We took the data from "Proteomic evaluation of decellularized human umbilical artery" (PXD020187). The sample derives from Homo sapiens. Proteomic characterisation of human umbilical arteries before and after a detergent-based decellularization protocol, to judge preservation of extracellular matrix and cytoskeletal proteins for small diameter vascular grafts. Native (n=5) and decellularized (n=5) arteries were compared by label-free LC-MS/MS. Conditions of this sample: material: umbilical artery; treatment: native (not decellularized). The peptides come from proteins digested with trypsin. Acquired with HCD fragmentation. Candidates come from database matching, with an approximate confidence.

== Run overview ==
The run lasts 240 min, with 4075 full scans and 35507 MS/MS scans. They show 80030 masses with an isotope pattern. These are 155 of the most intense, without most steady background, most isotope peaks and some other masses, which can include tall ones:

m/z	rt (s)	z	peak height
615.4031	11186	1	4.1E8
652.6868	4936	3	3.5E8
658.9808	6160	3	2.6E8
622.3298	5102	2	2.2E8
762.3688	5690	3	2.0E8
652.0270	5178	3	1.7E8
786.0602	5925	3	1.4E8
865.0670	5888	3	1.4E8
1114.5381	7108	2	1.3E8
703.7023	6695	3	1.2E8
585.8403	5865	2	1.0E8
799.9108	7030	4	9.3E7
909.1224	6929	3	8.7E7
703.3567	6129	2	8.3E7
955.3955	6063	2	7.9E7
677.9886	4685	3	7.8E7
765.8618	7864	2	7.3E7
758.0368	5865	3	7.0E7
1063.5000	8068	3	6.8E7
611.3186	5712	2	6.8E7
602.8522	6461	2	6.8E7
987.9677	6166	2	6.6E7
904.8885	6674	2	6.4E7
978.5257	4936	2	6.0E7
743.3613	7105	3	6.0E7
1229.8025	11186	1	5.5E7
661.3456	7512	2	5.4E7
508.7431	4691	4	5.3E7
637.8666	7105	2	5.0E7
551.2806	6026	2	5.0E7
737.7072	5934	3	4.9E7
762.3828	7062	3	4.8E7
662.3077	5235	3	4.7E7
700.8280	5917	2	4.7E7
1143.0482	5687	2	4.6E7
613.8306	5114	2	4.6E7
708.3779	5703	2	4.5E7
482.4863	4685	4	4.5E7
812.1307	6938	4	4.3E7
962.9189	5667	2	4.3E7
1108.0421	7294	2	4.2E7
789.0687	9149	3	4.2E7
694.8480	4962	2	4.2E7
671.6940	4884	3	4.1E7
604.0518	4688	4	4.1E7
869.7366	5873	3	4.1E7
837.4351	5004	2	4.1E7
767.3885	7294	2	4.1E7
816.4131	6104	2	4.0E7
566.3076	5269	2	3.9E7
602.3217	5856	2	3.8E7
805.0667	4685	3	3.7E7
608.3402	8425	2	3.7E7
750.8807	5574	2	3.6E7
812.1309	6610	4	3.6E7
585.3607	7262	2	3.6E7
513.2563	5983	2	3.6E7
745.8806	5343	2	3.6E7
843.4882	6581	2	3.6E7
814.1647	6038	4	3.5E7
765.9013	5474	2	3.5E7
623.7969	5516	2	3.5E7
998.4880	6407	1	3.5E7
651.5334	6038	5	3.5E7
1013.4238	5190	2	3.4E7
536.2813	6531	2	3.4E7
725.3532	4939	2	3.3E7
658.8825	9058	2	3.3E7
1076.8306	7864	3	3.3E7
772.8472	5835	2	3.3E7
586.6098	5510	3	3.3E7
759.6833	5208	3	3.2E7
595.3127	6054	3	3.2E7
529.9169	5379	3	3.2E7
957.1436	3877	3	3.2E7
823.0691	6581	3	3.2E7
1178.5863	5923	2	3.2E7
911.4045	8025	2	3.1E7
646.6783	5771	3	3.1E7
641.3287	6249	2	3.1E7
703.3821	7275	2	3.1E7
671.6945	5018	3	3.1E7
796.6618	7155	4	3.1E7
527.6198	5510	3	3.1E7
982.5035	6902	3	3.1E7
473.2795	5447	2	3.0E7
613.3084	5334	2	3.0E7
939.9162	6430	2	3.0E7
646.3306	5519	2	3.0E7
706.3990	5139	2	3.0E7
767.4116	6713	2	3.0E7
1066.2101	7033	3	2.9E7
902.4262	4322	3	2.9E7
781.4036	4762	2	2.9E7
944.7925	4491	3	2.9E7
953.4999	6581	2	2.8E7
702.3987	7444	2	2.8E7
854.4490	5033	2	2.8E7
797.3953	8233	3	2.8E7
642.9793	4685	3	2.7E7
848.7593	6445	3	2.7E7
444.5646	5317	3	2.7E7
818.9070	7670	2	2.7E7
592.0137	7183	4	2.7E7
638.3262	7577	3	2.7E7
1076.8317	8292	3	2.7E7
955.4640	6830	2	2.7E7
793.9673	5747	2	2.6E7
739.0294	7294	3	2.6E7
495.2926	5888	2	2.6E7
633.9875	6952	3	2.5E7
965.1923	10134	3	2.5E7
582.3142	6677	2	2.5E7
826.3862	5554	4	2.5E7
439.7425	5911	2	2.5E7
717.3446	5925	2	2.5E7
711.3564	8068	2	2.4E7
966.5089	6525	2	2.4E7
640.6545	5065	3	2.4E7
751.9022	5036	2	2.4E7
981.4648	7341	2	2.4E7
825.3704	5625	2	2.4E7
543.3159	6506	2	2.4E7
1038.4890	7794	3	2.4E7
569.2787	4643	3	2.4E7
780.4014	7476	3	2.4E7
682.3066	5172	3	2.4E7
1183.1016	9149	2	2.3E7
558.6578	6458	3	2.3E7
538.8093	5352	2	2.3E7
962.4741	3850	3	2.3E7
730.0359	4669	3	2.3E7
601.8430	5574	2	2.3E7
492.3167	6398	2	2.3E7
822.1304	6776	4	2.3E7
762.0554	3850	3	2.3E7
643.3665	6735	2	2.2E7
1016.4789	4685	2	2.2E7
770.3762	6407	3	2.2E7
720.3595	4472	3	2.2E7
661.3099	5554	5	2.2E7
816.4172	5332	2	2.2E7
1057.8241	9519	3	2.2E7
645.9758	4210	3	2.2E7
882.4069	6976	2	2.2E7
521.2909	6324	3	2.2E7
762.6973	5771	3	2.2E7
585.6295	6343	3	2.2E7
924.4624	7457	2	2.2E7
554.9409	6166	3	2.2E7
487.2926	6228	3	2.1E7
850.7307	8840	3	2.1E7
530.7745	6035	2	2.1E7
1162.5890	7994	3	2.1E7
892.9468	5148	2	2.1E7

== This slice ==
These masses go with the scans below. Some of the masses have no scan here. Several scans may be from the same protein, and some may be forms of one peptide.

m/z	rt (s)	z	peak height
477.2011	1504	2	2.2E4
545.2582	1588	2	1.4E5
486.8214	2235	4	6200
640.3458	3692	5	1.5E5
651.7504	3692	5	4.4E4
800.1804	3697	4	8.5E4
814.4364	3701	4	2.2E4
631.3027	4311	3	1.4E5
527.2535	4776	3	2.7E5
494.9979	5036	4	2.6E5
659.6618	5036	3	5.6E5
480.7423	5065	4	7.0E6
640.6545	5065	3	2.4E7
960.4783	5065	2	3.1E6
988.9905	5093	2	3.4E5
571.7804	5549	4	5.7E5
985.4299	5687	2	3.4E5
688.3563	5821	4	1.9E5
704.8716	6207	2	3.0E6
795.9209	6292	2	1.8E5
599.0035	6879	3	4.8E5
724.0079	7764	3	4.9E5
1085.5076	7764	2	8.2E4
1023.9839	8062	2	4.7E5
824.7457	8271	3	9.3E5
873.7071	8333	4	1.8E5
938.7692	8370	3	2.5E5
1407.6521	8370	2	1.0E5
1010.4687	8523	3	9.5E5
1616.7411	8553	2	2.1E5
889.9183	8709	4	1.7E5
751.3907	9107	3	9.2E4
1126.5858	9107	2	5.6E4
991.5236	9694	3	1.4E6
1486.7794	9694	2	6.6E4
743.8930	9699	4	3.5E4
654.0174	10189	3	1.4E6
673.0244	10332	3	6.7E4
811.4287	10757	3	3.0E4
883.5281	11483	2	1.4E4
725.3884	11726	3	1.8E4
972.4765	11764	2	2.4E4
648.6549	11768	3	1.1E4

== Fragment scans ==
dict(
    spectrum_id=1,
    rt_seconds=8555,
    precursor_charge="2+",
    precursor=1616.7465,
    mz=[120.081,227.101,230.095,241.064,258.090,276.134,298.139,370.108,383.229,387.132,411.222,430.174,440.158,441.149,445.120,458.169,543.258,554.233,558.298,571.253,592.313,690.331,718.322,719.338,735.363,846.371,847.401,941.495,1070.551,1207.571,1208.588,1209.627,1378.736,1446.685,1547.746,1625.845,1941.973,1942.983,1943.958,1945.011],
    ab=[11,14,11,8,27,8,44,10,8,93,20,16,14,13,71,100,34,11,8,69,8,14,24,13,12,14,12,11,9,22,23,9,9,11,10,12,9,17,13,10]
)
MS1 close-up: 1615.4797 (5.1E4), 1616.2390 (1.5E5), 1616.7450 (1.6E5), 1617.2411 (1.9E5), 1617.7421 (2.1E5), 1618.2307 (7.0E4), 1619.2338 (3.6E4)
Sequence: unknown

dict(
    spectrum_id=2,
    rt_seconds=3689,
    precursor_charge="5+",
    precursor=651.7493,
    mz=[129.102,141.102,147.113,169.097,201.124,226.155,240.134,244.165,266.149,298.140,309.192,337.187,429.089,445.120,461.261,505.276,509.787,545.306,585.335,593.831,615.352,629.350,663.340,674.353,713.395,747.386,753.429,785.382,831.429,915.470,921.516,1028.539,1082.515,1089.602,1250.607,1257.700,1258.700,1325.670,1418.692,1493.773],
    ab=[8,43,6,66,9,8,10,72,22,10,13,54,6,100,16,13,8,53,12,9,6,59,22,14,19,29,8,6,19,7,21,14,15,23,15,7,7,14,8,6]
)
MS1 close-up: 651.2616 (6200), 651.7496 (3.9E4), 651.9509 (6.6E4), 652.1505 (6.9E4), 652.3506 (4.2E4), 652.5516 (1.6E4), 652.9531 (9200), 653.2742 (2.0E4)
Sequence: KEAAK(cam)PAPAPAPAPAPAPAPAPEAPKEPAFDPK
Confidence in the match: 25%
Also possible: K(cam)EAAKPAPAPAPAPAPAPAPAPEAPKEPAFDPK (5%); (cam)-KEAAKPAPAPAPAPAPAPAPAPEAPKEPAFDPK (5%)
The site of the modification is ambiguous.
Ion assignments (best match): 244.165 [y2] | 169.097 [PA internal] | 629.350 [b13^2] | 337.187 [PAPA internal] | 545.306 [b11^2] | 141.102 [PA-28 internal] | 747.386 [y14^2] | 1089.602 [b11] | 266.149 [PAP internal] | 663.340 [y12^2] | 921.516 [b9] | 713.395 [b15^2] | 831.429 [y16^2] | 461.261 [b9^2] | 1028.539 [y9] | 674.353 [y6] | 1325.670 [y12] | 505.276 [PAPAPA internal] | 585.335 [b5] | 240.134 [b2-18] | 298.140 [APE internal] | 593.831 [b12^2] | 753.429 [b7] | 129.102 [y1-18] | 226.155 [y2-18] | 509.787 [b10^2] | 1258.700 [b13+i] | 915.470 [y18^2] | 1257.700 [b13] | 147.113 [y1] | 1493.773 [y14] | 785.382 [y7-18]

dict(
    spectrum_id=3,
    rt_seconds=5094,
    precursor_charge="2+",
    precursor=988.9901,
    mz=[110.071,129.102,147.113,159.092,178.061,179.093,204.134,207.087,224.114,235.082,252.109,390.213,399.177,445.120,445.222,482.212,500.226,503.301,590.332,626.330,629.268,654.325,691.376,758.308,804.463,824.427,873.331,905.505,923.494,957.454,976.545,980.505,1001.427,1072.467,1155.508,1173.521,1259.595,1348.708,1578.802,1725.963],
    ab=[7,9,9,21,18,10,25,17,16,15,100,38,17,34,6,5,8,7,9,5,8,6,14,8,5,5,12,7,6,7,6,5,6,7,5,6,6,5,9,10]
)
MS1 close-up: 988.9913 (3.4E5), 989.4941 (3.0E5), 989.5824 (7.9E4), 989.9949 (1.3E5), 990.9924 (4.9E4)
Sequence: (cam)-GHFTEEDKATITSLWGK
Confidence in the match: 40%
Also possible: GH(cam)FTEEDKATITSLWGK (30%)
The site of the modification is ambiguous.
Ion assignments (best match): 252.109 [b2] | 390.213 [y3] | 204.134 [y2] | 159.092 [Imm-W] | 399.177 [b3] | 224.114 [a2] | 691.376 [y6] | 873.331 [b7] | 1578.802 [y14] | 147.113 [y1] | 129.102 [y1-18] | 590.332 [y5] | 758.308 [b6] | 629.268 [b5] | 500.226 [b4] | 110.071 [Imm-H] | 1072.467 [b9] | 905.505 [y8] | 503.301 [y4] | 976.545 [y9] | 1001.427 [b8] | 1173.521 [b10] | 1155.508 [b10-18] | 1348.708 [y12] | 482.212 [b4-18] | 804.463 [y7]

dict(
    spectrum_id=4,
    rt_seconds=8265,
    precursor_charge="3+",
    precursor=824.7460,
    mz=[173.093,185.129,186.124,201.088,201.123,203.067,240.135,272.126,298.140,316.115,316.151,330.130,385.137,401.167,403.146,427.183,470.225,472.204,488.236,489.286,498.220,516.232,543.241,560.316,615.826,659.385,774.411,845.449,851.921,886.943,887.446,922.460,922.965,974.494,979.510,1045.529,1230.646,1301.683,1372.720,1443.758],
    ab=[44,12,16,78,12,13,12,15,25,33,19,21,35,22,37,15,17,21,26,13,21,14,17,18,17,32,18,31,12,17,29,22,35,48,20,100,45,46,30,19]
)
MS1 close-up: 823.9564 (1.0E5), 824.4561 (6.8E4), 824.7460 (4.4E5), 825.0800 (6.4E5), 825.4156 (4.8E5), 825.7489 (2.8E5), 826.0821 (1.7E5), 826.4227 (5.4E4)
Sequence: AEDSLLAAEEAAAK(cam)AEADVASLNR
Confidence in the match: 90%
Also possible: none in contention
Ion assignments: 1045.529 [y10] | 201.088 [b2] | 974.494 [y9] | 1301.683 [y12] | 1230.646 [y11] | 173.093 [a2] | 403.146 [b4] | 922.965 [y18^2+i] | 385.137 [b4-18] | 316.115 [b3] | 659.385 [y6] | 845.449 [y8] | 1372.720 [y13] | 887.446 [y17^2+i] | 488.236 [a5] | 298.140 [DSL-18 internal] | 401.167 [AAEE internal] | 922.460 [y18^2] | 498.220 [b5-18] | 330.130 [AEE internal] | 316.151 [DSL internal] | 1443.758 [y14] | 774.411 [y7] | 560.316 [y5] | 886.943 [y17^2] | 615.826 [y11^2] | 272.126 [AAE internal] | 516.232 [b5] | 203.067 [DS internal] | 185.129 [LA internal] | 201.123 [SL internal]

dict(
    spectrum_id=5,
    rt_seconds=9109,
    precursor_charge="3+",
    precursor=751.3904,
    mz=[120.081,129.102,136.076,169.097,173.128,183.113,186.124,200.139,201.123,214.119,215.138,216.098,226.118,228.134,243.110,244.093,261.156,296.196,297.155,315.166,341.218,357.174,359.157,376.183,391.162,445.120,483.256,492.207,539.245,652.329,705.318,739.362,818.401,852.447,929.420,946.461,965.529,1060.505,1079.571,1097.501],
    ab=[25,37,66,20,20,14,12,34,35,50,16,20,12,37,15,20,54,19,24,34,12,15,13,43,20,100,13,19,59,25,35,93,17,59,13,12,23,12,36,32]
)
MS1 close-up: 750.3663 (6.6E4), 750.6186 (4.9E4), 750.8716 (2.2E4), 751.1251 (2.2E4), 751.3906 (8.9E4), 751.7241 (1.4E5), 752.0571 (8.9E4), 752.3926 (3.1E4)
Sequence: VNTFQDLQNLNLLSLYDNK
Confidence in the match: 99%
Also possible: none in contention
Ion assignments: 739.362 [y6] | 136.076 [Imm-Y] | 852.447 [y7] | 539.245 [y4] | 261.156 [y2] | 214.119 [b2] | 376.183 [y3] | 129.102 [y1-18] | 228.134 [NL internal] | 1079.571 [y9] | 705.318 [b6] | 201.123 [LS internal] | 315.166 [b3] | 200.139 [NL-28 internal] | 652.329 [y5] | 120.081 [Imm-F] | 297.155 [b3-18] | 965.529 [y8] | 244.093 [QD internal] | 216.098 [NT internal] | 391.162 [FQD internal] | 173.128 [LS-28 internal] | 492.207 [TFQD internal] | 818.401 [b7] | 357.174 [QDL internal] | 243.110 [QN internal] | 183.113 [LS-18 internal] | 359.157 [y3-17] | 1060.505 [b9] | 946.461 [b8] | 341.218 [LNL internal] | 186.124 [a2]

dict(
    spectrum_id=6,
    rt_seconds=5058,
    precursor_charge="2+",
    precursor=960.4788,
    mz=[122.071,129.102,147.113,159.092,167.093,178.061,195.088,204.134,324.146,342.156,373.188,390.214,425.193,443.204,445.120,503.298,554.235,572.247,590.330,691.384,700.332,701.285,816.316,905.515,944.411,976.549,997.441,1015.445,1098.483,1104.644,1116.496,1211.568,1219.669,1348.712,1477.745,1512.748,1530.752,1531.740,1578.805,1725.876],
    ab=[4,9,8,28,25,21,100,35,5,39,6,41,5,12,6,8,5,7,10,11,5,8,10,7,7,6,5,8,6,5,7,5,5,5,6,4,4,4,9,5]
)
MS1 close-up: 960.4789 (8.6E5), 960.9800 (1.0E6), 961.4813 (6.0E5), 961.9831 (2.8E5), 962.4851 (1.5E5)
Sequence: GHFTEEDKATITSLWGK
Confidence in the match: 99%
Also possible: none in contention
Ion assignments: 195.088 [b2] | 390.214 [y3] | 342.156 [b3] | 204.134 [y2] | 159.092 [Imm-W] | 167.093 [a2] | 443.204 [b4] | 691.384 [y6] | 816.316 [b7] | 590.330 [y5] | 129.102 [y1-18] | 1578.805 [y14] | 1015.445 [b9] | 701.285 [b6] | 147.113 [y1] | 503.298 [y4] | 944.411 [b8] | 572.247 [b5] | 1116.496 [b10] | 905.515 [y8] | 976.549 [y9] | 373.188 [y3-17] | 1477.745 [y13] | 1098.483 [b10-18] | 324.146 [b3-18] | 425.193 [b4-18] | 1219.669 [y11] | 1725.876 [y15] | 700.332 [b13-18^2] | 554.235 [b5-18] | 1104.644 [y10] | 997.441 [b9-18] | 1348.712 [y12] | 1211.568 [b11-18] | 1512.748 [b14-18] | 1530.752 [b14]

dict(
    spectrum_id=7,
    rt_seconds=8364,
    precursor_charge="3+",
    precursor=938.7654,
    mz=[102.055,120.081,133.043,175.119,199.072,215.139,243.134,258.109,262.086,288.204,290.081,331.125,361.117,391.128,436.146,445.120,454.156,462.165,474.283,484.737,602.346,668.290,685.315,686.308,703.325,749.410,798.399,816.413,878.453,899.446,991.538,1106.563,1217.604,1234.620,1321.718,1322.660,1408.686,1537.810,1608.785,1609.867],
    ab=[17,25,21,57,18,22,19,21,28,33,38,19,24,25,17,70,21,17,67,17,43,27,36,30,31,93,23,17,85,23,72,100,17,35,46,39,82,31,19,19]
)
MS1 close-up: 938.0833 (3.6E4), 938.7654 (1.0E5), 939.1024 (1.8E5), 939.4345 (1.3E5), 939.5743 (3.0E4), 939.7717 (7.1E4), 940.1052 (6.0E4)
Sequence: QEGSSLTLTC(cam)EAESSQDLEFQWLR
Confidence in the match: 99%
Also possible: none in contention
Ion assignments: 1106.563 [y8] | 749.410 [y5] | 878.453 [y6] | 1408.686 [y11] | 991.538 [y7] | 474.283 [y3] | 175.119 [y1] | 602.346 [y4] | 290.081 [C(cam)E internal] | 685.315 [b7-18] | 1234.620 [y9] | 288.204 [y2] | 703.325 [b7] | 262.086 [TC(cam) internal] | 120.081 [Imm-F] | 391.128 [TC(cam)E internal] | 361.117 [C(cam)EA internal] | 899.446 [b9-18] | 798.399 [b8-18] | 215.139 [LT internal] | 133.043 [Imm-C(cam)] | 258.109 [b2] | 331.125 [SQD internal] | 243.134 [LE internal] | 1217.604 [y9-17] | 462.165 [TC(cam)EA internal] | 102.055 [Imm-E] | 816.413 [b8]

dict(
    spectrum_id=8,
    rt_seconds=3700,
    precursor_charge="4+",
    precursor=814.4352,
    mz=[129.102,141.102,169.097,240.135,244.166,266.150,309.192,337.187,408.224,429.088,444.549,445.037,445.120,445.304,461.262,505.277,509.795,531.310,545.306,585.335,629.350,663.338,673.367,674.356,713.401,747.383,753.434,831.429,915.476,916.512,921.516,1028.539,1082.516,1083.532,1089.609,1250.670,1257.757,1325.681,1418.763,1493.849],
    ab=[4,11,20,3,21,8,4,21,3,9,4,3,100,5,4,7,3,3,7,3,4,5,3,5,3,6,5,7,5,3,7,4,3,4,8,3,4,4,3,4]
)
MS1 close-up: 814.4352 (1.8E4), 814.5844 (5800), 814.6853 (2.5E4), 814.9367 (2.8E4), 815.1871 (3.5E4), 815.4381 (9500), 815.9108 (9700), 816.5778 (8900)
Sequence: KEAAK(cam)PAPAPAPAPAPAPAPAPEAPKEPAFDPK
Confidence in the match: 25%
Also possible: (cam)-KEAAKPAPAPAPAPAPAPAPAPEAPKEPAFDPK (10%)
The site of the modification is ambiguous.
Ion assignments (best match): 337.187 [PAPA internal] | 244.166 [y2] | 1089.609 [b11] | 266.150 [PAP internal] | 831.429 [y16^2] | 505.277 [PAPAPA internal] | 921.516 [b9] | 545.306 [b11^2] | 747.383 [y14^2] | 663.338 [y12^2] | 915.476 [y18^2] | 674.356 [y6] | 753.434 [b7] | 1028.539 [y9] | 461.262 [b9^2] | 1325.681 [y12] | 629.350 [b13^2] | 129.102 [y1-18] | 585.335 [b5] | 240.135 [b2-18] | 713.401 [b15^2] | 509.795 [b10^2]

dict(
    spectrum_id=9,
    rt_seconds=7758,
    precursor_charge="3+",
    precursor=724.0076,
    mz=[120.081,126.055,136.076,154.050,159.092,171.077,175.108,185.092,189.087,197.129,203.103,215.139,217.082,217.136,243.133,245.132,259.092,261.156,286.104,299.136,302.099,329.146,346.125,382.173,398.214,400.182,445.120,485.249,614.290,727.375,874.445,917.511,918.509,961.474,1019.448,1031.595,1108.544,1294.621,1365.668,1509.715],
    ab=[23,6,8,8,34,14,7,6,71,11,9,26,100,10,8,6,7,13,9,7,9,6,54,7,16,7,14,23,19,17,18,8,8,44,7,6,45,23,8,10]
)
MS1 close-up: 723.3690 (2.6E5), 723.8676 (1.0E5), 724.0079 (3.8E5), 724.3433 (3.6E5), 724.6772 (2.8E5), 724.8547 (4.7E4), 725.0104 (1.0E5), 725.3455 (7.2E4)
Sequence: SEEITTGSAWFSFLESHNK
Confidence in the match: 99%
Also possible: none in contention
Ion assignments: 217.082 [b2] | 189.087 [a2] | 346.125 [b3] | 1108.544 [y9] | 961.474 [y8] | 159.092 [Imm-W] | 215.139 [IT internal] | 120.081 [Imm-F] | 485.249 [y4] | 1294.621 [y10] | 614.290 [y5] | 874.445 [y7] | 727.375 [y6] | 398.214 [y3] | 261.156 [y2] | 197.129 [IT-18 internal] | 1509.715 [y13] | 203.103 [TT internal] | 243.133 [EI internal] | 1365.668 [y11] | 259.092 [EE internal] | 175.108 [TT-28 internal] | 299.136 [y5-17^2] | 185.092 [TT-18 internal]

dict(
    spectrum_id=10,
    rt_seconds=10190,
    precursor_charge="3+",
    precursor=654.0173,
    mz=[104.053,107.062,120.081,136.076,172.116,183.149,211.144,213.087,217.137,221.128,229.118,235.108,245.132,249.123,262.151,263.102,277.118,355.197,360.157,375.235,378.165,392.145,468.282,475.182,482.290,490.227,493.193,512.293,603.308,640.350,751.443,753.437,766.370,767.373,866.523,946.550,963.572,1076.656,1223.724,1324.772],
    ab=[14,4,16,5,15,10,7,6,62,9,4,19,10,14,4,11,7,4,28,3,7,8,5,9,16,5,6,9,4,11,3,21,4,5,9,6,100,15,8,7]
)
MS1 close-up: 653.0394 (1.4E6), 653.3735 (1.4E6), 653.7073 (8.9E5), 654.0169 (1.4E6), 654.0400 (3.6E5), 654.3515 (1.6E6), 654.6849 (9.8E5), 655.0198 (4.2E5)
Sequence: MLDFETFLPILQHISR
Confidence in the match: 99%
Also possible: none in contention
Ion assignments: 963.572 [y8] | 217.137 [a2] | 360.157 [b3] | 753.437 [y6] | 235.108 [DF-28 internal] | 120.081 [Imm-F] | 482.290 [y8^2] | 1076.656 [y9] | 104.053 [Imm-M] | 249.123 [TF internal] | 263.102 [DF internal] | 640.350 [y5] | 245.132 [b2] | 512.293 [y4] | 866.523 [y7] | 221.128 [TF-28 internal] | 392.145 [DFE internal] | 1223.724 [y10] | 378.165 [FET internal] | 1324.772 [y11] | 277.118 [FE internal] | 946.550 [y8-17] | 493.193 [DFET internal] | 262.151 [y2] | 229.118 [LD internal] | 375.235 [y3]
Apparently also in the isolation window: LPSGLPVSLLTLYLDNNK/3 at m/z 653.04, with 211.144 [b2] | 355.197 [b4] | 468.282 [b5] | 490.227 [y4] | 603.308 [y5] | 766.370 [y6]

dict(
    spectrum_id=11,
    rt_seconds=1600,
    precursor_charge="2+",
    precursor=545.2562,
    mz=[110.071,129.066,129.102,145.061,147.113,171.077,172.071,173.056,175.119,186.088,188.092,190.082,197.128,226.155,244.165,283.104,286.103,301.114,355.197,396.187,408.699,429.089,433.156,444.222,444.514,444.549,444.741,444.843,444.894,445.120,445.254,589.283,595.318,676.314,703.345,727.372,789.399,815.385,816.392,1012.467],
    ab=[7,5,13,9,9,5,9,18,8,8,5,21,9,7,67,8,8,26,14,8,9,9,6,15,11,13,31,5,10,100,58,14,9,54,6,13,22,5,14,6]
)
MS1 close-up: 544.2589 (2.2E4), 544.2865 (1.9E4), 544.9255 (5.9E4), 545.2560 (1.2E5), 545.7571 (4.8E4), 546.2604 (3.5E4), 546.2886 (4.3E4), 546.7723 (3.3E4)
Sequence: DGQERNWGK
Confidence in the match: 90%
Also possible: none in contention
Ion assignments: 301.114 [b3] | 789.399 [y6] | 173.056 [b2] | 129.102 [y1-18] | 147.113 [y1] | 145.061 [a2] | 283.104 [b3-18]

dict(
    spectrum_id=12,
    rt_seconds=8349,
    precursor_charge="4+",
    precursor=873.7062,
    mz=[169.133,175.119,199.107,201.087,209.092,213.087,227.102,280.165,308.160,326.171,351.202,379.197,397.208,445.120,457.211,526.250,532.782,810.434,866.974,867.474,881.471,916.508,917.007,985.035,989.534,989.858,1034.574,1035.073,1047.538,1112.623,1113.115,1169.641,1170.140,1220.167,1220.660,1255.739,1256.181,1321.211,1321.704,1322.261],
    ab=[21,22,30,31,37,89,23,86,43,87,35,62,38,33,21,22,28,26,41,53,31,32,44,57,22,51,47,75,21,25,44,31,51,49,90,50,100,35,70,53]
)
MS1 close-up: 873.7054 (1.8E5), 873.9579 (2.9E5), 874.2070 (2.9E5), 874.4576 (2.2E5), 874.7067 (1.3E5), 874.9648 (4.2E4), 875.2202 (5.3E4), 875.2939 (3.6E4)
Sequence: EPVAEPDIMATNGVVHVITNVLQPPANRPQER
Confidence in the match: 90%
Also possible: none in contention
Ion assignments: 1220.660 [y22^2+i] | 213.087 [PD internal] | 326.171 [b3] | 1035.073 [y18^2+i] | 1321.704 [y24^2+i] | 379.197 [b4-18] | 985.035 [y17^2] | 867.474 [y15^2+i] | 1170.140 [y21^2+i] | 1220.167 [y22^2] | 1034.574 [y18^2] | 917.007 [y16^2+i] | 1113.115 [y20^2+i] | 308.160 [b3-18] | 866.974 [y15^2] | 397.208 [b4] | 209.092 [b2-18] | 1321.211 [y24^2] | 916.508 [y16^2] | 1169.641 [y21^2] | 201.087 [AE internal] | 199.107 [a2] | 532.782 [y9^2] | 810.434 [y14^2] | 1112.623 [y20^2] | 227.102 [b2] | 989.534 [y27^3] | 526.250 [b5] | 175.119 [y1] | 457.211 [PDIM internal] | 1047.538 [y9-17]

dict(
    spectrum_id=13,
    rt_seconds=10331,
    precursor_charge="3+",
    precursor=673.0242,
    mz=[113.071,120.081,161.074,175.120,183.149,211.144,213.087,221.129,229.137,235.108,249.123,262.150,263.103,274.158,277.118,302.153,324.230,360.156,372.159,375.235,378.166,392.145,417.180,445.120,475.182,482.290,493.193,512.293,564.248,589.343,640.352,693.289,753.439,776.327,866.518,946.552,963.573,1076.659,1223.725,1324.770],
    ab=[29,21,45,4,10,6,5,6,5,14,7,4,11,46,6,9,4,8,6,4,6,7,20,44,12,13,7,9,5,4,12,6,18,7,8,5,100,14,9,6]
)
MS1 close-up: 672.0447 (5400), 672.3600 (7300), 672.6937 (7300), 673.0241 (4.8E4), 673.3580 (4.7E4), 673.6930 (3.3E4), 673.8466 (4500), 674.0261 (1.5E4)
Compared with scan 10, the neutral mass is about 57.02 Da heavier. The peaks in common include scan 10's y5, y6, y7, y8, y8^2, y9, y10 and y11. Moved by the same mass: that scan's b2 to 302.153, b3 to 417.180.
Sequence: (cam)-MLDFETFLPILQHISR
Confidence in the match: 70%
Also possible: none in contention
Ion assignments: 963.573 [y8] | 274.158 [a2] | 161.074 [a1] | 120.081 [Imm-F] | 417.180 [b3] | 753.439 [y6] | 235.108 [DF-28 internal] | 1076.659 [y9] | 482.290 [y8^2] | 640.352 [y5] | 263.103 [DF internal] | 183.149 [LP-28 internal] | 302.153 [b2] | 512.293 [y4] | 1223.725 [y10] | 866.518 [y7] | 360.156 [FET-18 internal] | 776.327 [b6-18] | 392.145 [DFE internal] | 249.123 [TF internal] | 493.193 [DFET internal] | 211.144 [LP internal] | 221.129 [TF-28 internal] | 1324.770 [y11] | 277.118 [FE internal] | 378.166 [FET internal] | 693.289 [b5] | 946.552 [y8-17] | 564.248 [b4] | 175.120 [y1] | 262.150 [y2] | 589.343 [PILQH internal] | 375.235 [y3] | 324.230 [LPI internal]

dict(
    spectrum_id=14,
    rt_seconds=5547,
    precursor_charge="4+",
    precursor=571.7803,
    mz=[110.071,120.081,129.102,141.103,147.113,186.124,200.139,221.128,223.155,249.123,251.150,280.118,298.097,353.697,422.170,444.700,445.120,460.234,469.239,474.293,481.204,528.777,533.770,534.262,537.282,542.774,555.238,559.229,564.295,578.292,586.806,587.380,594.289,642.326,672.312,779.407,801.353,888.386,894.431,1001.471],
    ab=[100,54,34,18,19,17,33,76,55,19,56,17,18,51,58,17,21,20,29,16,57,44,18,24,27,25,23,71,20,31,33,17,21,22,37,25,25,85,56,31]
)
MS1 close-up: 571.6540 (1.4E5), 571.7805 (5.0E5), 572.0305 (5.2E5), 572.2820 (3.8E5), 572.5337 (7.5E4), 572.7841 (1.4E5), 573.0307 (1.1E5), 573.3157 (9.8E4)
Sequence: HLDDLK(cam)GTFAQLSELHC(cam)DK
Confidence in the match: 70%
Also possible: none in contention
Ion assignments: 110.071 [Imm-H] | 888.386 [y7] | 221.128 [TF-28 internal] | 559.229 [y4] | 422.170 [y3] | 481.204 [b4] | 251.150 [b2] | 223.155 [a2] | 120.081 [Imm-F] | 672.312 [y5] | 129.102 [y1-18] | 1001.471 [y8] | 578.292 [b10^2] | 469.239 [b8^2] | 801.353 [y6] | 779.407 [b6] | 542.774 [b9^2] | 534.262 [b9-17^2] | 642.326 [b11^2] | 594.289 [b5] | 460.234 [b8-18^2] | 249.123 [TF internal] | 147.113 [y1] | 298.097 [HC(cam) internal] | 533.770 [b9-18^2] | 280.118 [y4^2] | 444.700 [y7^2]

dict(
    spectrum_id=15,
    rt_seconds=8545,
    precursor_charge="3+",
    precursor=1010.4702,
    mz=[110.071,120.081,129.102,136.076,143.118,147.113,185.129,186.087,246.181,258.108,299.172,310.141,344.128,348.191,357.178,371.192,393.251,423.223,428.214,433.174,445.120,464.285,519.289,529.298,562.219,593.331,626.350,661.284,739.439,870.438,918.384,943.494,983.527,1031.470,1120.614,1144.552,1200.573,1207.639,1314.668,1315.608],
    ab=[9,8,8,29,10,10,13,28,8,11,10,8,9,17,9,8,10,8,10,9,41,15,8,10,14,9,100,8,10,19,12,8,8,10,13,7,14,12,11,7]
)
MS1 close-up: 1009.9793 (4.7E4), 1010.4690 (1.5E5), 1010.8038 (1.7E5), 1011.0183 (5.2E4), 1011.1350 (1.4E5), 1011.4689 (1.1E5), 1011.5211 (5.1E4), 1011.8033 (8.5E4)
Sequence: MTEAEVEQLLAGQEDANGC(cam)INYEAFVK
Confidence in the match: 99%
Also possible: none in contention
Ion assignments: 136.076 [Imm-Y] | 870.438 [y7] | 464.285 [y4] | 1200.573 [y10] | 562.219 [b5] | 918.384 [b8] | 393.251 [y3] | 147.113 [y1] | 1031.470 [b9] | 593.331 [y5] | 433.174 [b4] | 357.178 [VEQ internal] | 344.128 [b3-18] | 246.181 [y2] | 120.081 [Imm-F] | 129.102 [y1-18] | 983.527 [y8] | 661.284 [b6] | 371.192 [EQL internal] | 1144.552 [b10]

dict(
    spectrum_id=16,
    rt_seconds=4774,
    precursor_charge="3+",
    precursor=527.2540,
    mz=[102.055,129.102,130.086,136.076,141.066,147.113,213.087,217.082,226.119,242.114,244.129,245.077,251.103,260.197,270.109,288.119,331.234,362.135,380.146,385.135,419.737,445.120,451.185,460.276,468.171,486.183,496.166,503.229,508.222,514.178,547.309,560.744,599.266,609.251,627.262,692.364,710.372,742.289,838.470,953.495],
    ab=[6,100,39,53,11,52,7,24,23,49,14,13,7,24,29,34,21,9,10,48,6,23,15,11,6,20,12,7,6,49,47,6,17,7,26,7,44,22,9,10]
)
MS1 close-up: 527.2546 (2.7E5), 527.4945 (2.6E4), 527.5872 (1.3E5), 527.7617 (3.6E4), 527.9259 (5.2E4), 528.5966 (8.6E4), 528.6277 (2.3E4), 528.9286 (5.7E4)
Sequence: GT(-h2o)EDELDKYSEALK
Confidence in the match: 45%
Also possible: GTEDE(-h2o)LDKYSEALK (25%); GTED(-h2o)ELDKYSEALK (15%)
The site of the modification is ambiguous.
Ion assignments (best match): 129.102 [y1-18] | 136.076 [Imm-Y] | 147.113 [y1] | 514.178 [b5] | 242.114 [a3] | 385.135 [b4] | 547.309 [y5] | 710.372 [y6] | 130.086 [y1-17] | 288.119 [SEA internal] | 270.109 [b3] | 627.262 [b6] | 217.082 [SE internal] | 260.197 [y2] | 742.289 [b7] | 331.234 [y3] | 486.183 [a5] | 599.266 [a6] | 451.185 [YSEA internal] | 244.129 [DK internal] | 245.077 [ED internal] | 496.166 [b5-18] | 460.276 [y4] | 141.066 [b2] | 380.146 [YSE internal] | 953.495 [y8] | 838.470 [y7] | 362.135 [YSE-18 internal] | 609.251 [b6-18] | 213.087 [T(-h2o)E internal] | 692.364 [y6-18] | 251.103 [YS internal] | 102.055 [Imm-E] | 508.222 [b9-18^2] | 419.737 [y7^2] | 560.744 [b10^2]

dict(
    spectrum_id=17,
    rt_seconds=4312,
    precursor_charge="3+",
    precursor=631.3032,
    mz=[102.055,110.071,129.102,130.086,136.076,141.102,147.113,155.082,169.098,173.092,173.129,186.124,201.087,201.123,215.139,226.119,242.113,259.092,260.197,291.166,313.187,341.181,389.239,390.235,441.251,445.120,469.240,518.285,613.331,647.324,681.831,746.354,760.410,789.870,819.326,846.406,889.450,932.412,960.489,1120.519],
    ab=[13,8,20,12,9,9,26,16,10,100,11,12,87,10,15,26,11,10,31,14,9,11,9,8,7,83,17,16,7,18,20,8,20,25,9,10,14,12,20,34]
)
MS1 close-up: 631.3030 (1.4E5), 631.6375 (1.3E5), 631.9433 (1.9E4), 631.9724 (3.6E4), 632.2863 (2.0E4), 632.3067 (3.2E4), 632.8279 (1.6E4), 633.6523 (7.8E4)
Sequence: AELSEGK(cam)C(cam)AELEEELK
Confidence in the match: 75%
Also possible: none in contention
Ion assignments: 173.092 [a2] | 201.087 [b2] | 1120.519 [y9] | 260.197 [y2] | 147.113 [y1] | 789.870 [y13^2] | 129.102 [y1-18] | 681.831 [y11^2] | 960.489 [y8] | 760.410 [y6] | 647.324 [y5] | 518.285 [y4] | 889.450 [y7] | 102.055 [Imm-E] | 932.412 [b8] | 130.086 [y1-17] | 173.129 [LS-28 internal] | 846.406 [y14^2] | 201.123 [LS internal] | 259.092 [EE internal] | 389.239 [y3] | 746.354 [y12^2]

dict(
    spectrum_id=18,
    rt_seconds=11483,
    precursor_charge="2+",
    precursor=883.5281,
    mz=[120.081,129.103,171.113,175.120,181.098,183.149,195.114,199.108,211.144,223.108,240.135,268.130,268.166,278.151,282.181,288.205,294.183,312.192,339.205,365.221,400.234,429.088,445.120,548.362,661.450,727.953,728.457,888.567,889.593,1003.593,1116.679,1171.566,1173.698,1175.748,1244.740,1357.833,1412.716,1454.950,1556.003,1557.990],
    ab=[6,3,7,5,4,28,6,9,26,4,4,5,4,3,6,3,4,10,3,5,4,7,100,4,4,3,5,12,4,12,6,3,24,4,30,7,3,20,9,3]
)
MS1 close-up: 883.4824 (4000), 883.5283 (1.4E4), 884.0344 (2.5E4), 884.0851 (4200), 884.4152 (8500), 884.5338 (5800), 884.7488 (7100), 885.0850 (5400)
Sequence: LPTPIAGLDNIILFLR
Confidence in the match: 90%
Also possible: none in contention
Ion assignments: 1244.740 [y11] | 183.149 [a2] | 211.144 [b2] | 1173.698 [y10] | 1003.593 [y8] | 888.567 [y7] | 312.192 [b3] | 199.108 [PT internal] | 1357.833 [y12] | 171.113 [GL internal] | 120.081 [Imm-F] | 1116.679 [y9] | 282.181 [PIA internal] | 175.120 [y1] | 728.457 [y13^2+i] | 294.183 [b3-18] | 548.362 [y4] | 181.098 [PT-18 internal] | 661.450 [y5] | 727.953 [y13^2] | 339.205 [PIAG internal] | 288.205 [y2]

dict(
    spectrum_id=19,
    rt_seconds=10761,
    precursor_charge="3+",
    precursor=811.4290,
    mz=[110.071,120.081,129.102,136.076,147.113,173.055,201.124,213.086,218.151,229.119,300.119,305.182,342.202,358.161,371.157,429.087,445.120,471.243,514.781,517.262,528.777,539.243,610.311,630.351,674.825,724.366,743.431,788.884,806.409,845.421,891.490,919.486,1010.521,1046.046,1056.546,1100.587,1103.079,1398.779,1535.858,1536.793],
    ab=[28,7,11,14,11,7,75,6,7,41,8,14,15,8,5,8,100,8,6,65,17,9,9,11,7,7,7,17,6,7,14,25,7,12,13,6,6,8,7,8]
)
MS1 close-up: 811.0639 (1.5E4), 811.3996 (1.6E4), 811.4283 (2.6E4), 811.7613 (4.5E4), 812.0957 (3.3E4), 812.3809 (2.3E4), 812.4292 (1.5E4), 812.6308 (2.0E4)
Sequence: unassigned

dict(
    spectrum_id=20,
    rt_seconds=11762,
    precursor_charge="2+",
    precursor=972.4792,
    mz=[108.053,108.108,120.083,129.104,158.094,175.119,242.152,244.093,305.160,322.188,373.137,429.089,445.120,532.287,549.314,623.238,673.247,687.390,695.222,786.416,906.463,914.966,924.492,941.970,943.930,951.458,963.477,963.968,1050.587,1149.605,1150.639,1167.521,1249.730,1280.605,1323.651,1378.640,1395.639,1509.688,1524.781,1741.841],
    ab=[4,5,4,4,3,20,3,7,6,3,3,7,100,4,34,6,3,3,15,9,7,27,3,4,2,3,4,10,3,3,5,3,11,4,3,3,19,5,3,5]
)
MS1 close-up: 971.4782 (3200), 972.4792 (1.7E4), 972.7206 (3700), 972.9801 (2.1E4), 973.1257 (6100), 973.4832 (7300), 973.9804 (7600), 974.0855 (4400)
Sequence: DQEGQDVLLFIDNIFR + a sodium ion in place of a proton (+21.982 Da) (site open)
Confidence in the match: 90%
Also possible: none in contention
Ion assignments: 549.314 [y4] | 914.966 [y15^2] | 175.119 [y1] | 1395.639 [b12] | 695.222 [b6] | 1249.730 [y10] | 963.968 [prec-17^2] | 786.416 [y13^2] | 906.463 [y15-17^2] | 244.093 [b2] | 305.160 [y2-17] | 1509.688 [b13] | 963.477 [prec-18^2] | 1280.605 [b11] | 532.287 [y4-17] | 120.083 [Imm-F] | 373.137 [b3] | 924.492 [y7] | 1167.521 [b10] | 158.094 [y1-17] | 322.188 [y2]

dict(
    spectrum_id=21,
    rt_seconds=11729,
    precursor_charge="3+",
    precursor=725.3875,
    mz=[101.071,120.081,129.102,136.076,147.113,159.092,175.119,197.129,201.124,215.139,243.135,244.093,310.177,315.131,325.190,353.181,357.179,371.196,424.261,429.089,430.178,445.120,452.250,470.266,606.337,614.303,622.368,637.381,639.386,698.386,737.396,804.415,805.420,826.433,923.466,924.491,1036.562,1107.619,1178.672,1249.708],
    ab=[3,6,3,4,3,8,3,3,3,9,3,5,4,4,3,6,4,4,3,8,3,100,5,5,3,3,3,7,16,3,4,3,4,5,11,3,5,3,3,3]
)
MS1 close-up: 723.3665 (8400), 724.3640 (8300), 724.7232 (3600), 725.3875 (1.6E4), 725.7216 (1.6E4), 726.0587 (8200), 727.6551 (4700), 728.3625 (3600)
Sequence: ELGAVIDQVAAALWDQALYK
Confidence in the match: 99%
Also possible: none in contention
Ion assignments: 923.466 [y7] | 215.139 [a2] | 159.092 [Imm-W] | 353.181 [b4-18] | 826.433 [b8] | 452.250 [b5-18] | 1036.562 [y8] | 470.266 [b5] | 737.396 [y6] | 315.131 [DQA internal] | 136.076 [Imm-Y] | 357.179 [IDQ internal] | 310.177 [y2] | 371.196 [b4] | 101.071 [Imm-Q] | 243.135 [b2] | 430.178 [WDQ internal] | 622.368 [y5] | 147.113 [y1] | 129.102 [y1-18] | 698.386 [b7]

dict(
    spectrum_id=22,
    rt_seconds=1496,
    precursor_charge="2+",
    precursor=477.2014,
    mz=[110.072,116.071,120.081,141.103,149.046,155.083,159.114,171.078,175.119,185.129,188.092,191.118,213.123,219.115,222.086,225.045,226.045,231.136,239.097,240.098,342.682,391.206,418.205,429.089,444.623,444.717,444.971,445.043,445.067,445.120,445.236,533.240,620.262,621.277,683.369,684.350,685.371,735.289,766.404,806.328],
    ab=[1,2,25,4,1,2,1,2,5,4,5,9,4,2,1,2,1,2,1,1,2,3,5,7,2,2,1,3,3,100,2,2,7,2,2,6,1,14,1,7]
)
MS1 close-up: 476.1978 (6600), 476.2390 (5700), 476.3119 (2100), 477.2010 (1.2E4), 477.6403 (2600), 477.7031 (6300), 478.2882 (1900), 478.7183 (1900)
Sequence: FADSDQDR
Confidence in the match: 99%
Also possible: none in contention
Ion assignments: 120.081 [Imm-F] | 735.289 [y6] | 191.118 [a2] | 806.328 [y7] | 620.262 [y5] | 418.205 [y3] | 175.119 [y1] | 219.115 [b2] | 533.240 [y4]

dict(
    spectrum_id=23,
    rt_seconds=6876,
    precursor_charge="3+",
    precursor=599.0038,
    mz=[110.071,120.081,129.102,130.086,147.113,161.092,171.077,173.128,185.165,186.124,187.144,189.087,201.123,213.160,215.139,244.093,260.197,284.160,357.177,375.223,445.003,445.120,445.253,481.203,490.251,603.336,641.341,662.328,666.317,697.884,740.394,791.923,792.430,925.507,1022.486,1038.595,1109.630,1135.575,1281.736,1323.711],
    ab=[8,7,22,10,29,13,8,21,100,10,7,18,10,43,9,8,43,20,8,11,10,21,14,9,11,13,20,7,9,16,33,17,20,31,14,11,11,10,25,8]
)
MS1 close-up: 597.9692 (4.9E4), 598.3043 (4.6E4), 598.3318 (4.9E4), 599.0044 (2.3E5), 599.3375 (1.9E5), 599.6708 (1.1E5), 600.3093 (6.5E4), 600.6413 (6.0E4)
Sequence: VLTSLGDAIK(cam)HLDDLK
Confidence in the match: 75%
Also possible: none in contention
Ion assignments: 185.165 [a2] | 213.160 [b2] | 260.197 [y2] | 740.394 [y6] | 925.507 [y7] | 147.113 [y1] | 129.102 [y1-18] | 173.128 [SL-28 internal] | 792.430 [y14^2+i] | 641.341 [y11^2] | 189.087 [TS internal] | 791.923 [y14^2] | 697.884 [y12^2] | 161.092 [TS-28 internal] | 603.336 [y5] | 1038.595 [y8] | 490.251 [y4] | 375.223 [y3] | 1109.630 [y9] | 130.086 [y1-17] | 201.123 [SL internal] | 215.139 [LT internal] | 481.203 [HLDD internal] | 244.093 [GDA internal] | 357.177 [LGDA internal] | 171.077 [TS-18 internal] | 110.071 [Imm-H] | 187.144 [LT-28 internal]

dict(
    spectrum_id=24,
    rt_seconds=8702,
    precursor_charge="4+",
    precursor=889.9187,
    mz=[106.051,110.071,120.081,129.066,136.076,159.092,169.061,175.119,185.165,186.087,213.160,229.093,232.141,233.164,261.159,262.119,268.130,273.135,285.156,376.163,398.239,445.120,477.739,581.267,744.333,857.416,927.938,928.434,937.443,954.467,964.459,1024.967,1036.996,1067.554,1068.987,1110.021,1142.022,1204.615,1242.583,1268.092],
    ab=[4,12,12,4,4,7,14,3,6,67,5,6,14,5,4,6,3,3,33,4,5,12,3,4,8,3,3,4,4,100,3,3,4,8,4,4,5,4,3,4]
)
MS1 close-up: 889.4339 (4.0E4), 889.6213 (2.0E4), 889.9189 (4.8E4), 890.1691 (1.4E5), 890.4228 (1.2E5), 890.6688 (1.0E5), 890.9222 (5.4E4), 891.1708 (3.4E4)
Sequence: GQVLFNNWDSIFSGHGGQFNM(ox)HIPIYSFDGR
Confidence in the match: 90%
Also possible: none in contention
Ion assignments: 954.467 [y8] | 186.087 [b2] | 285.156 [b3] | 169.061 [b2-17] | 232.141 [y2] | 110.071 [Imm-H] | 120.081 [Imm-F] | 744.333 [y6] | 1067.554 [y9] | 159.092 [Imm-W] | 262.119 [FN internal] | 229.093 [NN internal] | 185.165 [VL-28 internal] | 233.164 [LF-28 internal] | 213.160 [VL internal] | 398.239 [b4] | 1142.022 [y20^2] | 928.434 [y16^2+i] | 1204.615 [y10] | 581.267 [y5] | 136.076 [Imm-Y] | 1110.021 [y20-64^2] | 261.159 [LF internal] | 937.443 [y8-17] | 376.163 [FNN internal] | 927.938 [y16^2] | 857.416 [y7] | 268.130 [b3-17] | 477.739 [y8^2] | 1024.967 [y18^2] | 175.119 [y1]

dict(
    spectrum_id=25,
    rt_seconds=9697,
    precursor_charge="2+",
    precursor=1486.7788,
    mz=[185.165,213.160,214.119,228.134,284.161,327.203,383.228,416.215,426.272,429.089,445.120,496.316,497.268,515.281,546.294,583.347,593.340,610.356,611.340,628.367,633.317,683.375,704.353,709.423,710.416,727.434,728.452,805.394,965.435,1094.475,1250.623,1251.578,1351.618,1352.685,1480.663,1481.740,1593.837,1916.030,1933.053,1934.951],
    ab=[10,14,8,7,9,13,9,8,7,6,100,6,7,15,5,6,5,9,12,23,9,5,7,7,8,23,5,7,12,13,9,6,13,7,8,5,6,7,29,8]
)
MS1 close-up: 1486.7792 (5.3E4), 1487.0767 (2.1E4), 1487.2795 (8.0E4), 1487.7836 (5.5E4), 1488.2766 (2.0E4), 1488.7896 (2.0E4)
Sequence: VLSTLNVLVTPELLETGVEC(cam)TASNDLGK
Confidence in the match: 90%
Also possible: none in contention
Ion assignments: 727.434 [b7] | 628.367 [b6] | 213.160 [b2] | 1094.475 [y10] | 327.203 [LNV internal] | 1351.618 [y13] | 965.435 [y9] | 611.340 [b6-17] | 185.165 [a2] | 383.228 [b4-18] | 633.317 [y6] | 610.356 [b6-18] | 1480.663 [y14] | 710.416 [b7-17] | 214.119 [NV internal] | 416.215 [STLN internal] | 704.353 [y7] | 709.423 [b7-18] | 426.272 [NVLV internal] | 805.394 [y8] | 228.134 [LN internal] | 496.316 [b5-18] | 546.294 [y5]

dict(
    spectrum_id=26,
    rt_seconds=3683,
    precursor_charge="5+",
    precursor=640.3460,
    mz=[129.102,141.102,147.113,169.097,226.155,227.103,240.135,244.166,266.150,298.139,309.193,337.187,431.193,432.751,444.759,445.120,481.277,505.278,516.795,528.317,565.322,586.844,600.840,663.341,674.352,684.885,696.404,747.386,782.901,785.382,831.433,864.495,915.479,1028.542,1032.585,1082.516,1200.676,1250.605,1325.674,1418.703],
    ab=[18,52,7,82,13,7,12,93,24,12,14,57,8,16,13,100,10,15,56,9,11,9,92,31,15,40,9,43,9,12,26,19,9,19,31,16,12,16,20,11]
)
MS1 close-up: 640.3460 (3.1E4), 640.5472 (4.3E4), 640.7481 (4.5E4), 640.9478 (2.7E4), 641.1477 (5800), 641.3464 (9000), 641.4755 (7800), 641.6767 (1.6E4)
Sequence: KEAAKPAPAPAPAPAPAPAPAPEAPKEPAFDPK
Confidence in the match: 99%
Also possible: none in contention
Ion assignments: 244.166 [y2] | 600.840 [b13^2] | 169.097 [PA internal] | 337.187 [PAPA internal] | 516.795 [b11^2] | 141.102 [PA-28 internal] | 747.386 [y14^2] | 684.885 [b15^2] | 1032.585 [b11] | 663.341 [y12^2] | 831.433 [y16^2] | 266.150 [PAP internal] | 1325.674 [y12] | 864.495 [b9] | 1028.542 [y9] | 129.102 [y1-18] | 432.751 [b9^2] | 505.278 [PAPAPA internal] | 674.352 [y6] | 226.155 [y2-18] | 298.139 [APE internal] | 785.382 [y7-18] | 240.135 [b2-18] | 1200.676 [b13] | 565.322 [b12^2] | 481.277 [b10^2] | 696.404 [b7] | 915.479 [y18^2] | 782.901 [y15^2] | 528.317 [b5] | 431.193 [PAFD internal] | 147.113 [y1] | 227.103 [PE internal]

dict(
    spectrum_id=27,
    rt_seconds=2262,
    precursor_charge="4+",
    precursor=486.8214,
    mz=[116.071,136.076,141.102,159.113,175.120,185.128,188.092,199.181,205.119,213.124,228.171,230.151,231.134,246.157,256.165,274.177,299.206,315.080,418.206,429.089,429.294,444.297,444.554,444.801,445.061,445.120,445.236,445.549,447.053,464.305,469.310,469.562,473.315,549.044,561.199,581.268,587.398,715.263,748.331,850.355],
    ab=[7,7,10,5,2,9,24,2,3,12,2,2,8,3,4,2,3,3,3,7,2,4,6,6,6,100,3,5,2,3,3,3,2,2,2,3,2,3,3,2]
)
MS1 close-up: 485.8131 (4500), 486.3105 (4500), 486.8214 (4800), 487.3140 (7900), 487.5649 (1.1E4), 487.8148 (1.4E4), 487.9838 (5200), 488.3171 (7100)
Sequence: unassigned

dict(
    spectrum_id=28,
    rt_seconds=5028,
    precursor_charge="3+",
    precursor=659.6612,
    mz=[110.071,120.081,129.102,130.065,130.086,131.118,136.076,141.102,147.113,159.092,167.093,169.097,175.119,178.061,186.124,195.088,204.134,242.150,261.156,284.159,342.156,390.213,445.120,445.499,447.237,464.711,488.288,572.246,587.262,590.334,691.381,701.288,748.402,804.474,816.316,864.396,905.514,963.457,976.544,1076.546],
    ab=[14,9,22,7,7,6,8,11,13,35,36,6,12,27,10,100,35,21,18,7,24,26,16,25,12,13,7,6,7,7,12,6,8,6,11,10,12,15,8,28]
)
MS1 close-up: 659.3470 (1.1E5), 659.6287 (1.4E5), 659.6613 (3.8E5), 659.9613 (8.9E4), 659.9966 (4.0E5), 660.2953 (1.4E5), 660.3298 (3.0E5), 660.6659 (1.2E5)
Against scan 6, this peptide measures about 57.02 Da heavier. Shared peaks include scan 6's b7, y1, y2, y3, y5, y6, y8 and y9.
Sequence: GHFTEEDK(cam)ATITSLWGK
Confidence in the match: 90%
Also possible: none in contention
Ion assignments: 195.088 [b2] | 167.093 [a2] | 159.092 [Imm-W] | 204.134 [y2] | 390.213 [y3] | 342.156 [b3] | 129.102 [y1-18] | 110.071 [Imm-H] | 147.113 [y1] | 691.381 [y6] | 905.514 [y8] | 816.316 [b7] | 186.124 [y2-18] | 120.081 [Imm-F] | 976.544 [y9] | 587.262 [b10^2] | 130.086 [y1-17] | 590.334 [y5] | 701.288 [b6] | 572.246 [b5]

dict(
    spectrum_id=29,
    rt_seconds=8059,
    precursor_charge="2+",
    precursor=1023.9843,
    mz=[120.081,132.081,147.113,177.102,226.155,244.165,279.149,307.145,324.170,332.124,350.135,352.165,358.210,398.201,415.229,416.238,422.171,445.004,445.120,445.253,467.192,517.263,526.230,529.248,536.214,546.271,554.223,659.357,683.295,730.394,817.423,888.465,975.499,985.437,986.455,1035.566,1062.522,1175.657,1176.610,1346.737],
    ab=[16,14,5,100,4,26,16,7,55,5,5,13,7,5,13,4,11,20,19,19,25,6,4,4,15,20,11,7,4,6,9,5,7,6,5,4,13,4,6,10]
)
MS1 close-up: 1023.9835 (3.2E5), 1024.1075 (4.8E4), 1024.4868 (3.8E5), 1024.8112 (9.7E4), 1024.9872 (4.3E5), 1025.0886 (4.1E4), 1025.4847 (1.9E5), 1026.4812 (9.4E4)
Sequence: (cam)-FFDSFGNLSSASAIMGNPK
Confidence in the match: 70%
Also possible: none in contention
Ion assignments: 177.102 [a1] | 324.170 [a2] | 244.165 [y2] | 467.192 [b3] | 546.271 [y5] | 120.081 [Imm-F] | 536.214 [b4-18] | 415.229 [y4] | 352.165 [b2] | 1062.522 [y11] | 554.223 [b4] | 817.423 [y8] | 358.210 [y3] | 659.357 [y6] | 975.499 [y10] | 730.394 [y7] | 985.437 [b8] | 332.124 [FDS-18 internal] | 888.465 [y9] | 147.113 [y1] | 398.201 [y4-17] | 350.135 [FDS internal] | 529.248 [y5-17] | 526.230 [a4] | 226.155 [y2-18]

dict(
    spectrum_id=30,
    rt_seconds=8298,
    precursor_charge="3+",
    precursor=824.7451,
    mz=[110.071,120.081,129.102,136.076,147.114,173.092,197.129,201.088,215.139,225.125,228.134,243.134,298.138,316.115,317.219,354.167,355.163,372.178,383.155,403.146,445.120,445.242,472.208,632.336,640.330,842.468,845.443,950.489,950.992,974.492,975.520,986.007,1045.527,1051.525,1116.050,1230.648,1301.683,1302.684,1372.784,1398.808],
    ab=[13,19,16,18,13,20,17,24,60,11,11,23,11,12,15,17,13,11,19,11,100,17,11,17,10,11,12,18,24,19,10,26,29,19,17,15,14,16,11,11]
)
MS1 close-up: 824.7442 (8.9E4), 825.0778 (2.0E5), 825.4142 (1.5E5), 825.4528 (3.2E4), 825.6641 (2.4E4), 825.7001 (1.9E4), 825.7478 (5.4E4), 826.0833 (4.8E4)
Sequence: AEDSLLAAEEAAAK(cam)AEADVASLNR
Confidence in the match: 40%
Also possible: none in contention
Ion assignments: 1045.527 [y10] | 201.088 [b2] | 173.092 [a2] | 974.492 [y9] | 1302.684 [y12+i] | 1230.648 [y11] | 1301.683 [y12] | 316.115 [b3] | 845.443 [y8] | 403.146 [b4]

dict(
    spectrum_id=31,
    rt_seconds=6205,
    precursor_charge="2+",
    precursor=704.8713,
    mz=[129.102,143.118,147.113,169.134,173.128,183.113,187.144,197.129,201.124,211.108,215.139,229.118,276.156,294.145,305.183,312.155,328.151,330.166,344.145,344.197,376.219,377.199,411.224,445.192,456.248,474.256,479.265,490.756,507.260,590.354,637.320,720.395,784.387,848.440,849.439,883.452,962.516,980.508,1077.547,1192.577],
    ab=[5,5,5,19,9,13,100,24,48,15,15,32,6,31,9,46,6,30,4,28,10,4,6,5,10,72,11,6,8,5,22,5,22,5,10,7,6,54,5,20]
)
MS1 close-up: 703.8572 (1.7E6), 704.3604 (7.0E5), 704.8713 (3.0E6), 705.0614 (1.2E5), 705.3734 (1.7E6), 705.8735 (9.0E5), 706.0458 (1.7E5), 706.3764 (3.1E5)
Sequence: EVTVPVFYPTEK
Confidence in the match: 99%
Also possible: none in contention
Ion assignments: 474.256 [y4] | 980.508 [y8] | 201.124 [a2] | 312.155 [b3-18] | 229.118 [b2] | 330.166 [b3] | 344.197 [PVF internal] | 197.129 [VP internal] | 637.320 [y5] | 784.387 [y6] | 169.134 [VP-28 internal] | 211.108 [b2-18] | 456.248 [y4-18] | 507.260 [PVFY internal] | 883.452 [y7] | 276.156 [y2] | 490.756 [y8^2] | 328.151 [PTE internal] | 411.224 [b4-18] | 147.113 [y1] | 129.102 [y1-18] | 377.199 [y3]
Apparently also in the isolation window: TIDDLEETLASAK/2 at m/z 703.36, with 215.139 [b2] | 305.183 [y3] | 376.219 [y4] | 445.192 [b4] | 590.354 [y6] | 848.440 [y8]

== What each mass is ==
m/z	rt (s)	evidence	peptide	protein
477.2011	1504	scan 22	FADSDQDR	CAV2
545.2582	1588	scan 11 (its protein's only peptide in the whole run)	DGQERNWGK	PPIE (rests on one peptide)
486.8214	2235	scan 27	no label	-
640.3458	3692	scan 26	KEAAKPAPAPAPAPAPAPAPAPEAPKEPAFDPK	MYL4
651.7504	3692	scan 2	KEAAK(cam)PAPAPAPAPAPAPAPAPEAPKEPAFDPK (only a guess)	MYL4, if the peptide is right
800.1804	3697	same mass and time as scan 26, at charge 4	KEAAKPAPAPAPAPAPAPAPAPEAPKEPAFDPK	MYL4
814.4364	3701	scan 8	KEAAK(cam)PAPAPAPAPAPAPAPAPEAPKEPAFDPK (only a guess)	MYL4, if the peptide is right
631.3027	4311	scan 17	AELSEGK(cam)C(cam)AELEEELK (uncertain)	TPM1, if the peptide is right
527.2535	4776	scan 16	GT(-h2o)EDELDKYSEALK (site uncertain)	TPM1 (or a close relative)
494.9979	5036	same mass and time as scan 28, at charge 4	GHFTEEDK(cam)ATITSLWGK	HBG2 (or a close relative)
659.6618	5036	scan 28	GHFTEEDK(cam)ATITSLWGK	HBG2 (or a close relative)
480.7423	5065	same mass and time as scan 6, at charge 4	GHFTEEDKATITSLWGK	HBG2 (or a close relative)
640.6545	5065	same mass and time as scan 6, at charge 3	GHFTEEDKATITSLWGK	HBG2 (or a close relative)
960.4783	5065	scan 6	GHFTEEDKATITSLWGK	HBG2 (or a close relative)
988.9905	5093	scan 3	(cam)-GHFTEEDKATITSLWGK (only a guess)	HBG2 (or a close relative), if the peptide is right
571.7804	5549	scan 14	HLDDLK(cam)GTFAQLSELHC(cam)DK (uncertain)	HBG2 (or a close relative), if the peptide is right
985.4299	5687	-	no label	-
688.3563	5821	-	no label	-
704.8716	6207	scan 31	EVTVPVFYPTEK	MCAM
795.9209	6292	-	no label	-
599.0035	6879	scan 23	VLTSLGDAIK(cam)HLDDLK (uncertain)	HBG2 (or a close relative), if the peptide is right
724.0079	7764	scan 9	SEEITTGSAWFSFLESHNK	PEA15
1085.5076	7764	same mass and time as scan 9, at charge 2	SEEITTGSAWFSFLESHNK	PEA15
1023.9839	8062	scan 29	(cam)-FFDSFGNLSSASAIMGNPK (uncertain)	HBG2 (or a close relative), if the peptide is right
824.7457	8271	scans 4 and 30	AEDSLLAAEEAAAK(cam)AEADVASLNR	a variant or close relative of TPM1
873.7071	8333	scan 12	EPVAEPDIMATNGVVHVITNVLQPPANRPQER	TGFBI
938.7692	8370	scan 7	QEGSSLTLTC(cam)EAESSQDLEFQWLR	MCAM
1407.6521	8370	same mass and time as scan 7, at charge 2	QEGSSLTLTC(cam)EAESSQDLEFQWLR	MCAM
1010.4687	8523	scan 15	MTEAEVEQLLAGQEDANGC(cam)INYEAFVK	MYL4
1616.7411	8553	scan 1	no label	-
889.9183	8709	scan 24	GQVLFNNWDSIFSGHGGQFNM(ox)HIPIYSFDGR	COL15A1
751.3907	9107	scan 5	VNTFQDLQNLNLLSLYDNK	SLIT3
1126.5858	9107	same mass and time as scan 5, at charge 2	VNTFQDLQNLNLLSLYDNK	SLIT3
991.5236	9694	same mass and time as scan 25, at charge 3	VLSTLNVLVTPELLETGVEC(cam)TASNDLGK	MCAM
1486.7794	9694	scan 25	VLSTLNVLVTPELLETGVEC(cam)TASNDLGK	MCAM
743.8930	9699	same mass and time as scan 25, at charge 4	VLSTLNVLVTPELLETGVEC(cam)TASNDLGK	MCAM
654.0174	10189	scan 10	MLDFETFLPILQHISR	MYL4
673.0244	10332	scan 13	(cam)-MLDFETFLPILQHISR (uncertain)	MYL4, if the peptide is right
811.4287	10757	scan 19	no label	-
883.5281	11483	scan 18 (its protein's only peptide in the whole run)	LPTPIAGLDNIILFLR	LIMCH1 (rests on one peptide)
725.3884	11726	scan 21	ELGAVIDQVAAALWDQALYK	ATL1
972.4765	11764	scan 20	DQEGQDVLLFIDNIFR + a sodium ion in place of a proton (+21.982 Da) (site open)	ATP5F1B
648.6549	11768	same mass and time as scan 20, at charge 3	DQEGQDVLLFIDNIFR with a sodium ion in place of a proton (+21.982 Da); the site is not settled	ATP5F1B

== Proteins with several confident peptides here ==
- Scans 4 and 16: 2 peptides of Tropomyosin alpha-1 chain (TPM1, P09493) or of its close relatives. Scans 17 and 30 may belong here too.
- Scans 7, 25 and 31: 3 peptides of Cell surface glycoprotein MUC18 (MCAM, P43121). These scans cover residues 240-251, 356-379 and 480-507 of its 646 residues.
- Scans 10, 15 and 26: 3 peptides of Myosin light chain 4 (MYL4, P12829). These scans cover residues 10-42, 110-125 and 166-192 of its 197 residues. Scans 2, 8 and 13 may belong here too.